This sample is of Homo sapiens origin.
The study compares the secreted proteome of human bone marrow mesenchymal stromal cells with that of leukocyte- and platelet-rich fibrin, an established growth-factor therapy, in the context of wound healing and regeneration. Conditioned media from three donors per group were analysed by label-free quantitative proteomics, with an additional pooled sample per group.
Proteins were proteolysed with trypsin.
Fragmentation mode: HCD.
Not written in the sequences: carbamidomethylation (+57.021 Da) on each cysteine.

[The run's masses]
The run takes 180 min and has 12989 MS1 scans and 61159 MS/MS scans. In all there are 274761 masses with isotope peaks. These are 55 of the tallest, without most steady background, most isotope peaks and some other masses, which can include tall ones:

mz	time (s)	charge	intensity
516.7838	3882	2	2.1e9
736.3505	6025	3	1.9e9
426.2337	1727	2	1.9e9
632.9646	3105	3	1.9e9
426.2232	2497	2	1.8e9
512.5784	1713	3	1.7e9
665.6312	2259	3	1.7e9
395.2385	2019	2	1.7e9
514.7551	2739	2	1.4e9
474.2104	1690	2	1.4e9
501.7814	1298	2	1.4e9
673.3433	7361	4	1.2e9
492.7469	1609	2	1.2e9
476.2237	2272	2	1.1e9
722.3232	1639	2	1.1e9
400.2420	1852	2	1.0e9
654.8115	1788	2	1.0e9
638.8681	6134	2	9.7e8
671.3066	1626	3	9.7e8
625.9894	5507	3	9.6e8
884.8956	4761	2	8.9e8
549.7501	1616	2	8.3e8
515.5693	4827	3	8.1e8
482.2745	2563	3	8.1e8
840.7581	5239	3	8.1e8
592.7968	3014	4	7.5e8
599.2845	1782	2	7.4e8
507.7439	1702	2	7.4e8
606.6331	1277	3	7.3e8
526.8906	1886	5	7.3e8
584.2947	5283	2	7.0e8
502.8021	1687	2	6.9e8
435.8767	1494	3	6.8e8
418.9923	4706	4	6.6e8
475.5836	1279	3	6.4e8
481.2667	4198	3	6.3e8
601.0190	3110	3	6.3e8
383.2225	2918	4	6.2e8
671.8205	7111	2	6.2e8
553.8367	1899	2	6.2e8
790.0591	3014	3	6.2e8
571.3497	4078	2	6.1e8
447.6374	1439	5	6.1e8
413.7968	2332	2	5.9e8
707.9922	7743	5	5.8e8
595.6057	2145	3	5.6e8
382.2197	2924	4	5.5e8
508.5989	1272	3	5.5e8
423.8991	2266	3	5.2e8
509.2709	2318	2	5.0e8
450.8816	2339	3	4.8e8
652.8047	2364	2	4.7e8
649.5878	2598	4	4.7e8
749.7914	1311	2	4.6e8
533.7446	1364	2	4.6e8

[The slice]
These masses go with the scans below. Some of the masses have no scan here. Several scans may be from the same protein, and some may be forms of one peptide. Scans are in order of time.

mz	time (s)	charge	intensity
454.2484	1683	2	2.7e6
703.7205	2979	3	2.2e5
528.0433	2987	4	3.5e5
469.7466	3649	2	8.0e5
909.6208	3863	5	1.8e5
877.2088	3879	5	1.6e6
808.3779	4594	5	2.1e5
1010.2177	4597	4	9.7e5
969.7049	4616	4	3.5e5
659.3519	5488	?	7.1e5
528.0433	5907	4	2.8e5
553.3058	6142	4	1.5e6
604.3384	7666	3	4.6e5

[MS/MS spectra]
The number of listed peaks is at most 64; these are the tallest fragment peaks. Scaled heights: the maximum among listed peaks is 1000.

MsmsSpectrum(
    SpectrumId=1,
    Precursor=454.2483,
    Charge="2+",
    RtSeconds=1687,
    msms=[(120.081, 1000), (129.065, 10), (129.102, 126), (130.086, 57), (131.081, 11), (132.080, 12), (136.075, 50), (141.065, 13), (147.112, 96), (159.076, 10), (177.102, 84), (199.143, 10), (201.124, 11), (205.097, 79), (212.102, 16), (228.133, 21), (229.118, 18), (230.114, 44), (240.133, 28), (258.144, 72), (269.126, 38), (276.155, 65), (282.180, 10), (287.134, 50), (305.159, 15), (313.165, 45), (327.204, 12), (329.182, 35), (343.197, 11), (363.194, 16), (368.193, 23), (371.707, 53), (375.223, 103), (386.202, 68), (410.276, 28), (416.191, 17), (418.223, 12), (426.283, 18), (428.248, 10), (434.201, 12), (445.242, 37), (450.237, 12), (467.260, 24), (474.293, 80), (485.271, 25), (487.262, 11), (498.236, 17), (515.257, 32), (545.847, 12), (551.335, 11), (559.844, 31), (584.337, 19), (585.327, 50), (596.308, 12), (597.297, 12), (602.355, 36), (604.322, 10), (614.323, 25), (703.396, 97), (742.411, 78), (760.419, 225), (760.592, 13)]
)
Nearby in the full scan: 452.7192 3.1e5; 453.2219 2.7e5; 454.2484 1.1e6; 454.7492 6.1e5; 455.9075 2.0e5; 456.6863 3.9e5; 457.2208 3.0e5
Explained peaks: y1 (147.11) | y2 (276.16) | y3 (375.22) | y4 (474.29) | y5 (602.36) | y6 (703.40) | y7 (760.42) | b2 (205.10) | b4 (434.20) | y1-H2O (129.10) | y1-NH3 (130.09) | y2-H2O (258.14) | y5-H2O (584.34) | y5-NH3 (585.33) | y6-H2O 2+ (343.20) | y7-H2O (742.41) | y7-H2O 2+ (371.71) | b4-H2O (416.19) | b5-H2O (515.26) | b6-H2O (614.32) | a2 (177.10) | precursor-H2O 2+ (445.24) | GT-CO internal (131.08) | GT-H2O internal (141.07) | GT internal (159.08) | VV internal (199.14) | VE-CO internal (201.12) | TQ-H2O internal (212.10) | QV internal (228.13) | VE internal (229.12) | TQ internal (230.11) | GTQ-H2O internal (269.13) | GTQ internal (287.13) | QVV internal (327.20) | TQV internal (329.18) | GTQV internal (386.20) | TQVV internal (428.25) | imm F (120.08)
Plausible peptides:
#1 FGTQVVEK, very high

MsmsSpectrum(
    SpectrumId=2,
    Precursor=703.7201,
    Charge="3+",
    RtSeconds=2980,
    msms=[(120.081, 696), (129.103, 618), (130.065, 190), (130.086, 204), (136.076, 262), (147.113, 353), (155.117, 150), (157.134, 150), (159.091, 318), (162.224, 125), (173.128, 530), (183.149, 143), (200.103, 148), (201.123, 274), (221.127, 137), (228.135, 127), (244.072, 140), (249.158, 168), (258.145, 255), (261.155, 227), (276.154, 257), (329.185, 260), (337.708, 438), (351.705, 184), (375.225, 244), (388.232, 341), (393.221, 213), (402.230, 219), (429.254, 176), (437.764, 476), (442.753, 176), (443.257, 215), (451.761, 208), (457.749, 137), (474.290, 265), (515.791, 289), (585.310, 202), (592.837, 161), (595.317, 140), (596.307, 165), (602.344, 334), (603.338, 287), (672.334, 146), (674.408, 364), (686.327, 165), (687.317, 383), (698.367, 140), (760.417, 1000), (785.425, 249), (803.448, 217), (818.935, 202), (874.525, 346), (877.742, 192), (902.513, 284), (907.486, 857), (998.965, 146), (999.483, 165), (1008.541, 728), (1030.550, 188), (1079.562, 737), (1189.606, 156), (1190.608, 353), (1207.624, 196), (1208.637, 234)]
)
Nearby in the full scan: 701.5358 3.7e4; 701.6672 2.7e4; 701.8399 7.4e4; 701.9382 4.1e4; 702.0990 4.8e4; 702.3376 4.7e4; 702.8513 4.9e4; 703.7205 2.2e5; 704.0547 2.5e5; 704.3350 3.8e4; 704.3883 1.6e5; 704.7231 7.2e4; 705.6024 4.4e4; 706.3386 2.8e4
Compared with scan 1, this peptide measures about 1201.66 Da heavier. Shared peaks include scan 1's y1, y2, y3, y4, y5 and y7.
Explained peaks: y1 (147.11) | y2 (276.15) | y3 (375.23) | y4 (474.29) | y5 (602.34) | y7 (760.42) | y8 (907.49) | y9 (1008.54) | y10 (1079.56) | y11 (1207.62) | b5 (603.34) | b6 2+ (351.71) | b7 (803.45) | b7 2+ (402.23) | b8 (902.51) | b8 2+ (451.76) | b9 2+ (515.79) | y1-H2O (129.10) | y1-NH3 (130.09) | y2-H2O (258.15) | y11-H2O (1189.61) | y11-NH3 (1190.61) | y11-H2O 2+ (595.32) | y15-NH3 2+ (818.94) | b7-H2O 2+ (393.22) | b8-H2O 2+ (442.75) | b8-NH3 2+ (443.26) | b11-H2O 2+ (592.84) | a8 (874.53) | VT-CO internal (173.13) | QA internal (200.10) | VT internal (201.12) | VQ internal (228.14) | imm F (120.08) | y11 isotope (1208.64)
Plausible peptides:
#1 GRNKFVTVQATFGTQVVEK, very high

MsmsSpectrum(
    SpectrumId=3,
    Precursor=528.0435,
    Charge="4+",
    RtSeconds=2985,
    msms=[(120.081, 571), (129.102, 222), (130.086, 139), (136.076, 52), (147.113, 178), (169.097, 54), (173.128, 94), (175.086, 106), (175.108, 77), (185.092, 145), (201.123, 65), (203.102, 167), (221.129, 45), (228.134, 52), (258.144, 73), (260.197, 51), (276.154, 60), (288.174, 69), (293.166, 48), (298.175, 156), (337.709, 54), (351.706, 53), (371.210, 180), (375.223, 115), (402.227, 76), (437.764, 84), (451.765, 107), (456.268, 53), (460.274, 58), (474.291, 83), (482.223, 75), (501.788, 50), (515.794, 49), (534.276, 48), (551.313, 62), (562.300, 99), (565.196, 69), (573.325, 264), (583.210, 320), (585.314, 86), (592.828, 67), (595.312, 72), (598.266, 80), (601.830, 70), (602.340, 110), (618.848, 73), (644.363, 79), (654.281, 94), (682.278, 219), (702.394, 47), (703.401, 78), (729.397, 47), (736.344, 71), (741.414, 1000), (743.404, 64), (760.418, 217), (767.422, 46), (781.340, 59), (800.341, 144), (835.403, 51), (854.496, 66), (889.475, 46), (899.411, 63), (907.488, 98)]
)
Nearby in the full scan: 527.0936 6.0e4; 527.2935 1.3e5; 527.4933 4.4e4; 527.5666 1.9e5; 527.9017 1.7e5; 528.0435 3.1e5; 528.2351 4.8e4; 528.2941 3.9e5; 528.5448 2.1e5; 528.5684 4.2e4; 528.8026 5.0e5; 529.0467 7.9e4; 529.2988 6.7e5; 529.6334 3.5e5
Same neutral mass as scan 2, at another charge and at about the same time. Shared peaks include that scan's b9 2+, y1, y2, y3, y4, y5, y7 and y8.
Explained peaks: y1 (147.11) | y2 (276.15) | y3 (375.22) | y4 (474.29) | y5 (602.34) | y6 (703.40) | y7 (760.42) | y8 (907.49) | b4 (456.27) | b6 (702.39) | b6 2+ (351.71) | b7 2+ (402.23) | b8 2+ (451.77) | b9 2+ (515.79) | b10 2+ (551.31) | b11 2+ (601.83) | y1-H2O (129.10) | y1-NH3 (130.09) | y2-H2O (258.14) | y7-NH3 (743.40) | y8-H2O (889.48) | y11-H2O 2+ (595.31) | b5-H2O 2+ (293.17) | b11-H2O 2+ (592.83) | imm F (120.08)
Plausible peptides:
#1 GRNKFVTVQATFGTQVVEK, very high

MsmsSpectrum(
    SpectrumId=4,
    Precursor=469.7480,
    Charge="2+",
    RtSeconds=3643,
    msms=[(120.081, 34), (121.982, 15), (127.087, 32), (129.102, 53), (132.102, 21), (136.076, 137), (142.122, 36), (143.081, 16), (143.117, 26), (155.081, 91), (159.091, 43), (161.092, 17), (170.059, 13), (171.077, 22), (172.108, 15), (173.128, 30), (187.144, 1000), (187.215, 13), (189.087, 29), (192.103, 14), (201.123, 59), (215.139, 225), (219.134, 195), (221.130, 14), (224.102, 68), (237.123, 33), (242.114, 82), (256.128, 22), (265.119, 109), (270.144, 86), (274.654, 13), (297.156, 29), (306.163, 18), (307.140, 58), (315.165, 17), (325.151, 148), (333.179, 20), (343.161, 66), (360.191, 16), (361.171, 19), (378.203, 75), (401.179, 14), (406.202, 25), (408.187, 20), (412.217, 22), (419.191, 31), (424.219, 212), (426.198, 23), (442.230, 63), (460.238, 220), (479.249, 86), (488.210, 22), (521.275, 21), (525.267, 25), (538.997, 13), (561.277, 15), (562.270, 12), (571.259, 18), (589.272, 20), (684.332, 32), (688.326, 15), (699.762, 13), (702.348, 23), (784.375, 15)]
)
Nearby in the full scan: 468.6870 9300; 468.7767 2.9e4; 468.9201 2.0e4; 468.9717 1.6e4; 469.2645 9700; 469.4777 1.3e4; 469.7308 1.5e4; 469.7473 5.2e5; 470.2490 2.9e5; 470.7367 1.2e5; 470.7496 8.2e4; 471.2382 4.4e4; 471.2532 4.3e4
Explained peaks: y2 (219.13) | y3 (306.16) | y5 (460.24) | y6 (561.28) | b2 (215.14) | b3 (378.20) | b4 (479.25) | y2-H2O (201.12) | y5-H2O (442.23) | b3-H2O (360.19) | b7-H2O (702.35) | a2 (187.14) | PG-CO internal (127.09) | PG internal (155.08) | ST-CO internal (161.09) | ST-H2O internal (171.08) | ST internal (189.09) | PGS-H2O internal (224.10) | YT-CO internal (237.12) | PGS internal (242.11) | TPG internal (256.13) | YT internal (265.12) | TPGS internal (343.16) | YTPG internal (419.19) | imm Y (136.08)
Plausible peptides:
#1 TIYTPGSTV, high

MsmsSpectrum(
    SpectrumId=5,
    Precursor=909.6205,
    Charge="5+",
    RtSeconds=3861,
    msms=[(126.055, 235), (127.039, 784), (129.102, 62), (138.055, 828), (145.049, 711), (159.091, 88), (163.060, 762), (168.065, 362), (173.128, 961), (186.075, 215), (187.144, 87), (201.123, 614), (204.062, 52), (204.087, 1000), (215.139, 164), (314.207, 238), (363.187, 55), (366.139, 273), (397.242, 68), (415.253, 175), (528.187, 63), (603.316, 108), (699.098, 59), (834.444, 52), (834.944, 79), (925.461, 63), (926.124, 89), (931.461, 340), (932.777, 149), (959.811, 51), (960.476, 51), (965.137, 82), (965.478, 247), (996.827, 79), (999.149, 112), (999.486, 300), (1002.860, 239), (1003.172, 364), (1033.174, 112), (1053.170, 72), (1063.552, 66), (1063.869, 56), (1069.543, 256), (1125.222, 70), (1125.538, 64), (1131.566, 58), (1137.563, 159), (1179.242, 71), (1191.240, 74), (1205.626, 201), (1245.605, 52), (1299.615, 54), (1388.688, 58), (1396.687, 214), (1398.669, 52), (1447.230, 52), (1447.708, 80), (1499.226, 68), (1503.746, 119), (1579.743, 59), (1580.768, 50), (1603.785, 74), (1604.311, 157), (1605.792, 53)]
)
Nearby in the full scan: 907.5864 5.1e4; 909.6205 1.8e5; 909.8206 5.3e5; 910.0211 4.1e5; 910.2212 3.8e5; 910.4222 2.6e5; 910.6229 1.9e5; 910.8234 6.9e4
Explained peaks: -
Plausible peptides: no reliable match

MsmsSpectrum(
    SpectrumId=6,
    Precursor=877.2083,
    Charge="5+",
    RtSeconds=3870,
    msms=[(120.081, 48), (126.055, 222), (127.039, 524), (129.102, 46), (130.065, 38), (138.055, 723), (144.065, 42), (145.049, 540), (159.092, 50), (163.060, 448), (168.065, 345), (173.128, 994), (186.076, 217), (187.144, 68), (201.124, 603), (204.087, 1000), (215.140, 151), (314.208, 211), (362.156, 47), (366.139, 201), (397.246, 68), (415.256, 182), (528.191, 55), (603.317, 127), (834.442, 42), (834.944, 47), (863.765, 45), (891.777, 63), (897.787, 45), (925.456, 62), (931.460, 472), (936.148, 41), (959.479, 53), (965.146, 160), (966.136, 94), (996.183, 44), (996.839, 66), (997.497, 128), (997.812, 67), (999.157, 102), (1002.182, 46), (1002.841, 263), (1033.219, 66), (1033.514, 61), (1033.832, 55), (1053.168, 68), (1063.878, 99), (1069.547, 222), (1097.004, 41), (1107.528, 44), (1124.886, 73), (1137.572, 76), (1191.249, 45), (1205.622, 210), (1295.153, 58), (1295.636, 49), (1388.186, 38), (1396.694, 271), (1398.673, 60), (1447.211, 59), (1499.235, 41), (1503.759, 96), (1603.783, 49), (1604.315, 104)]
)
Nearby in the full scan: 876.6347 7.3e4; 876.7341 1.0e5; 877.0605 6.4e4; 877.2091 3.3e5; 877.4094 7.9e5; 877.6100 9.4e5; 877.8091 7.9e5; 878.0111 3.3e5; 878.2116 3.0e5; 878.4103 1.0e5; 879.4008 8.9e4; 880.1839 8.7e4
Explained peaks: -
Plausible peptides: unidentified

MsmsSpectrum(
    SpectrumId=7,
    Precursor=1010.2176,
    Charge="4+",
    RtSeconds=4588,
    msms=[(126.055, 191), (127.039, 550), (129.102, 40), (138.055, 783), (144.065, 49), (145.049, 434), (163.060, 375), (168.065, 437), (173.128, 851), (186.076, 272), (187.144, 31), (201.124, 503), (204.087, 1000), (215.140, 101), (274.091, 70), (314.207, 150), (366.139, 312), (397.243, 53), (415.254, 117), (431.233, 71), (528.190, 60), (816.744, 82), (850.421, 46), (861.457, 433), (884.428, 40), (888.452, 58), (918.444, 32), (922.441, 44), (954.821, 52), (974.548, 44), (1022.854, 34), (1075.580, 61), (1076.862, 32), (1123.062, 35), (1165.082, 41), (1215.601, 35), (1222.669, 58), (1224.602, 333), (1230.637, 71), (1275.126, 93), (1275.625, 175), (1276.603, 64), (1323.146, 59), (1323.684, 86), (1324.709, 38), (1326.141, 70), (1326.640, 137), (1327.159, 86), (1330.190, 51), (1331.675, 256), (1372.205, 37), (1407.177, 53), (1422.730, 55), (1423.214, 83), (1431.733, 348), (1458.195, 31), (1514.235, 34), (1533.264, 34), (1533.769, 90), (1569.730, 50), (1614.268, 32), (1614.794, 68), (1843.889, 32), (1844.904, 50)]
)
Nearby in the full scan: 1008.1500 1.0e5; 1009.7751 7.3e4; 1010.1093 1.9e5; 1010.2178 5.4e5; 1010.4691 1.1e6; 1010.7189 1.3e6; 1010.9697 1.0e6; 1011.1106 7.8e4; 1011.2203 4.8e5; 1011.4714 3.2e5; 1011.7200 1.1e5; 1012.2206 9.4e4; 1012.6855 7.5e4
Explained peaks: y7 (861.46) | y7 2+ (431.23) | y8 (974.55) | y9 (1075.58) | y10 (1222.67) | y20 2+ (1123.06) | b2 (201.12) | b3 (314.21) | b4 (415.25) | y1-H2O (129.10) | y16-NH3 (1844.90) | y21-NH3 2+ (1165.08) | b4-H2O (397.24) | a2 (173.13) | oxonium HexNAc fragment (138.06) | oxonium HexNAc fragment (144.07) | oxonium HexNAc-2H2O (168.07) | oxonium HexNAc-H2O (186.08) | oxonium HexNAc (204.09) | oxonium HexHexNAc (366.14) | oxonium Hex2HexNAc (528.19) | Y1 3+ (954.82) | Y0 2+ (1330.19) | Y1 2+ (1431.73) | Y2 2+ (1533.26) | LT-CO internal (187.14) | LT internal (215.14) | Y2 2+ isotope (1533.77)
Plausible peptides:
#1 TVLTPATNHMGN[Glycan:HexNAc2Hex6]VTFTIPANREFK, high

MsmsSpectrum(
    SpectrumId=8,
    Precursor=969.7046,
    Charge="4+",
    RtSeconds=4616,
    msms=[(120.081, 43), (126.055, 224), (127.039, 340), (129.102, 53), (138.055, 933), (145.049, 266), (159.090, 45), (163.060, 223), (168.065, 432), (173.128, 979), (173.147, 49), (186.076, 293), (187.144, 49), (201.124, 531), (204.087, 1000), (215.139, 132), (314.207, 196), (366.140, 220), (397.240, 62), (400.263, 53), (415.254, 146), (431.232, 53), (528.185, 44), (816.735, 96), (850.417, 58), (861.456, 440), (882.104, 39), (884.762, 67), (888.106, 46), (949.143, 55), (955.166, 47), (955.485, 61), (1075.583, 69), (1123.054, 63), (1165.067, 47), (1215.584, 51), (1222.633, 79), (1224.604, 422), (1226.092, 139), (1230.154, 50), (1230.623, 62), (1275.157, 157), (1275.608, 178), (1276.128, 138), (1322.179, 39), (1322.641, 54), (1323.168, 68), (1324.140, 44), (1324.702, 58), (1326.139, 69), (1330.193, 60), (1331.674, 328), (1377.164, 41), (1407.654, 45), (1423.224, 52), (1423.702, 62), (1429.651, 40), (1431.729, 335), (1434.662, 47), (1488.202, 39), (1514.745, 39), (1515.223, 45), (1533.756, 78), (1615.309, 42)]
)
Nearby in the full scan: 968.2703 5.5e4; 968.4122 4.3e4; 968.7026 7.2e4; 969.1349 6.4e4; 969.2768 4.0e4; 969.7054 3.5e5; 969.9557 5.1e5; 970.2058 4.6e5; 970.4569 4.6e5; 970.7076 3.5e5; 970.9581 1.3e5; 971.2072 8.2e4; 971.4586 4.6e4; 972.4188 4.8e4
Explained peaks: y7 (861.46) | y7 2+ (431.23) | y9 (1075.58) | y20 2+ (1123.05) | b2 (201.12) | b3 (314.21) | b4 (415.25) | y1-H2O (129.10) | y21-NH3 2+ (1165.07) | b4-H2O (397.24) | a2 (173.13) | oxonium HexNAc fragment (138.06) | oxonium HexNAc-2H2O (168.07) | oxonium HexNAc-H2O (186.08) | oxonium HexNAc (204.09) | oxonium HexHexNAc (366.14) | oxonium Hex2HexNAc (528.19) | Y0 2+ (1330.19) | Y1 2+ (1431.73) | LT-CO internal (187.14) | LT internal (215.14) | imm F (120.08)
Plausible peptides:
#1 TVLTPATNHMGN[Glycan:HexNAc2Hex5]VTFTIPANREFK, high

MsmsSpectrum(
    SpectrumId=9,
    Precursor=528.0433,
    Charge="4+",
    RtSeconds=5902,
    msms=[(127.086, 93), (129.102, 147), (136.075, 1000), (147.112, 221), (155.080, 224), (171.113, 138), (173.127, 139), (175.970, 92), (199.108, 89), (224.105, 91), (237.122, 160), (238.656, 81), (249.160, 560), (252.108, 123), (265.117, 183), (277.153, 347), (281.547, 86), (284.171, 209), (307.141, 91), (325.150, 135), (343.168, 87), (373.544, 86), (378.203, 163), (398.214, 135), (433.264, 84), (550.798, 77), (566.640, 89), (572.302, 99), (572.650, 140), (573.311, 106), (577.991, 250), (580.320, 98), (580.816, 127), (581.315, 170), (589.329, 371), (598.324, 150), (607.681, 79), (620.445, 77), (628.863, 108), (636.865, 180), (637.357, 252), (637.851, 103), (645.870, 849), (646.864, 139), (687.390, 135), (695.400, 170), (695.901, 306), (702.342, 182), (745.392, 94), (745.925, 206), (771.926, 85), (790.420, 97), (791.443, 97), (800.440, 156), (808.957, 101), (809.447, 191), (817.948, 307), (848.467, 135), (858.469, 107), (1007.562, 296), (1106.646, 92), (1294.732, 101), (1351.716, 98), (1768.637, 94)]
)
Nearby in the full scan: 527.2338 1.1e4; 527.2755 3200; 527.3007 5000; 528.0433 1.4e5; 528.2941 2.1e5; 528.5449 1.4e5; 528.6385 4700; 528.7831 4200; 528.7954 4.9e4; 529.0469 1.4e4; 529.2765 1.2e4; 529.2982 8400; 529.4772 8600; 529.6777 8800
Explained peaks: y1 (147.11) | y2 (284.17) | y3 (398.21) | y5 (598.32) | y6 (745.39) | y7 (858.47) | y9 2+ (589.33) | y10 2+ (645.87) | y11 2+ (695.40) | y12 2+ (745.93) | y14 2+ (817.95) | y15 3+ (577.99) | b2 (277.15) | b3 (378.20) | y1-H2O (129.10) | y5-H2O (580.32) | y5-NH3 (581.32) | y9-NH3 2+ (580.82) | y10-H2O 2+ (636.87) | y10-NH3 2+ (637.36) | y14-H2O 2+ (808.96) | y14-NH3 2+ (809.45) | b7-H2O (702.34) | a2 (249.16) | PG-CO internal (127.09) | PG internal (155.08) | TP-CO internal (171.11) | TP internal (199.11) | YT-CO internal (237.12) | NH internal (252.11) | YT internal (265.12) | imm Y (136.08)
Plausible peptides:
#1 IYTPGSTVLYRIFTVNHK, very high

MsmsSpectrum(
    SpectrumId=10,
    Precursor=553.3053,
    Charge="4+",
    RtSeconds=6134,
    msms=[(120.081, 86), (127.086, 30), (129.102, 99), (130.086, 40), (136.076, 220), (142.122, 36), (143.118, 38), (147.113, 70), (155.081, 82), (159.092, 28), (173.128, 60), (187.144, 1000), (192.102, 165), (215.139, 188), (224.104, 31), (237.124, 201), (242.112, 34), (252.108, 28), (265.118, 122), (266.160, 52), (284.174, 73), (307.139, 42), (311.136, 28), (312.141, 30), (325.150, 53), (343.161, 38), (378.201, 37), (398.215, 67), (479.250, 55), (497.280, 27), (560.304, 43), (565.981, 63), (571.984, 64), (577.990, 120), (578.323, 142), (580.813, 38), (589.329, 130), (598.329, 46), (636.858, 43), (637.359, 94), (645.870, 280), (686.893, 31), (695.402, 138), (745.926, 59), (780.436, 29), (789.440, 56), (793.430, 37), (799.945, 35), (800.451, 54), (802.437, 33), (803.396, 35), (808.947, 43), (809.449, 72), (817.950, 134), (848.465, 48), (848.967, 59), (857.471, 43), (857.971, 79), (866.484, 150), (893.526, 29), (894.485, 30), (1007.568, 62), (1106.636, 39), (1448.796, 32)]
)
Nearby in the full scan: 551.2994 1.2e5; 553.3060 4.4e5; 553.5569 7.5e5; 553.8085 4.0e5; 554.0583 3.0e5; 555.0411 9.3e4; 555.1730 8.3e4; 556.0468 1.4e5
Compared with scan 9, the neutral mass is about 101.05 Da heavier. The peaks in common include that scan's y3, y5, y9 2+, y10 2+, y11 2+, y12 2+, y14 2+ and y15 3+. Shifted by that mass: that scan's b2 to 378.20 (b3 here), b3 to 479.25 (b4 here).
Explained peaks: y1 (147.11) | y2 (284.17) | y3 (398.22) | y4 (497.28) | y5 (598.33) | y9 2+ (589.33) | y10 2+ (645.87) | y11 2+ (695.40) | y12 2+ (745.93) | y13 2+ (789.44) | y14 2+ (817.95) | y15 2+ (866.48) | y15 3+ (577.99) | b2 (215.14) | b3 (378.20) | b4 (479.25) | b15 2+ (857.47) | y1-H2O (129.10) | y1-NH3 (130.09) | y2-H2O (266.16) | y9-NH3 2+ (580.81) | y10-H2O 2+ (636.86) | y10-NH3 2+ (637.36) | y11-NH3 2+ (686.89) | y13-H2O 2+ (780.44) | y14-H2O 2+ (808.95) | y14-NH3 2+ (809.45) | y15-NH3 2+ (857.97) | b8-H2O (803.40) | b13-NH3 (1448.80) | b15-H2O 2+ (848.47) | a2 (187.14) | PG-CO internal (127.09) | PG internal (155.08) | PGS-H2O internal (224.10) | YT-CO internal (237.12) | PGS internal (242.11) | NH internal (252.11) | YT internal (265.12) | TPGS internal (343.16) | imm F (120.08) | imm Y (136.08) | y15 3+ isotope (578.32) | b15-H2O 2+ isotope (848.97)
Plausible peptides:
#1 TIYTPGSTVLYRIFTVNHK, very high

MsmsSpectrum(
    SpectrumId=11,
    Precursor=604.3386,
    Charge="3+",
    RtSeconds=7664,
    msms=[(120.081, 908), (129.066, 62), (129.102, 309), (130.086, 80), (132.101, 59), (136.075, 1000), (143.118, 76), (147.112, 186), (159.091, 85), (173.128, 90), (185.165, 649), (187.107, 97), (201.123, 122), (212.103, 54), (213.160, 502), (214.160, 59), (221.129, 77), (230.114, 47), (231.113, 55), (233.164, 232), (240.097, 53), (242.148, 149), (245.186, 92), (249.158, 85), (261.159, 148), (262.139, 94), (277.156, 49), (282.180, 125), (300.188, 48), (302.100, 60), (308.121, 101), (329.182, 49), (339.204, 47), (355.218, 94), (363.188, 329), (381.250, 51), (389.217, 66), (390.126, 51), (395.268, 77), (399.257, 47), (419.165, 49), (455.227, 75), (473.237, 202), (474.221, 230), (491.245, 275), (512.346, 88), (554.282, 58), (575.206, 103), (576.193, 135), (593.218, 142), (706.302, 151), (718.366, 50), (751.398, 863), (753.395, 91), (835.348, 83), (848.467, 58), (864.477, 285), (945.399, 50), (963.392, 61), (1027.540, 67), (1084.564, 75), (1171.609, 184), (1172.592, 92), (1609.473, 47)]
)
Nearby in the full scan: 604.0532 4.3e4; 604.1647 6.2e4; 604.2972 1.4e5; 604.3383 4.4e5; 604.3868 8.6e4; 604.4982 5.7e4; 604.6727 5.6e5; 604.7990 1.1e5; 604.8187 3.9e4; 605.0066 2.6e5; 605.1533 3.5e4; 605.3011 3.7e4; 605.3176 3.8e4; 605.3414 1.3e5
Explained peaks: y1 (147.11) | y2 (262.14) | y3 (363.19) | y4 (491.25) | y6 (751.40) | y7 (864.48) | y8 (1027.54) | y9 (1084.56) | y10 (1171.61) | b2 (213.16) | b4 (399.26) | b5 (512.35) | y1-H2O (129.10) | y1-NH3 (130.09) | y4-H2O (473.24) | y4-NH3 (474.22) | b4-H2O (381.25) | a2 (185.17) | SL-CO internal (173.13) | VS internal (187.11) | SL internal (201.12) | QT-H2O internal (212.10) | QT internal (230.11) | LF-CO internal (233.16) | LQ internal (242.15) | YL-CO internal (249.16) | LF internal (261.16) | YL internal (277.16) | SGY internal (308.12) | SLQ internal (329.18) | FIQ internal (389.22) | imm F (120.08) | imm Y (136.08)
Plausible peptides:
#1 VLVSLQSGYLFIQTDK, very high

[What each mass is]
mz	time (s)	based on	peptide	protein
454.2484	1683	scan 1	FGTQVVEK	C3
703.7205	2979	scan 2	GRNKFVTVQATFGTQVVEK	C3
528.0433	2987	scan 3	GRNKFVTVQATFGTQVVEK	C3
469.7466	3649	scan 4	TIYTPGSTV	C3
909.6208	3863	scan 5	no label	-
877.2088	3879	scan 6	no label	-
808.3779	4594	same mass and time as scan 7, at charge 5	TVLTPATNHMGN[Glycan:HexNAc2Hex6]VTFTIPANREFK	C3
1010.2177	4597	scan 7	TVLTPATNHMGN[Glycan:HexNAc2Hex6]VTFTIPANREFK	C3
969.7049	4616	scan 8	TVLTPATNHMGN[Glycan:HexNAc2Hex5]VTFTIPANREFK	C3
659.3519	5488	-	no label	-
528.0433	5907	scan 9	IYTPGSTVLYRIFTVNHK	C3
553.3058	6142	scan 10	TIYTPGSTVLYRIFTVNHK	C3
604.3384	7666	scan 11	VLVSLQSGYLFIQTDK	C3

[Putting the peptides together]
- Scans 1, 2, 3, 4, 7, 8, 9, 10 and 11: 7 peptides of Complement C3 (C3, P01024). These scans cover residues 74-97, 101-119 and 121-155 of its 1663 residues.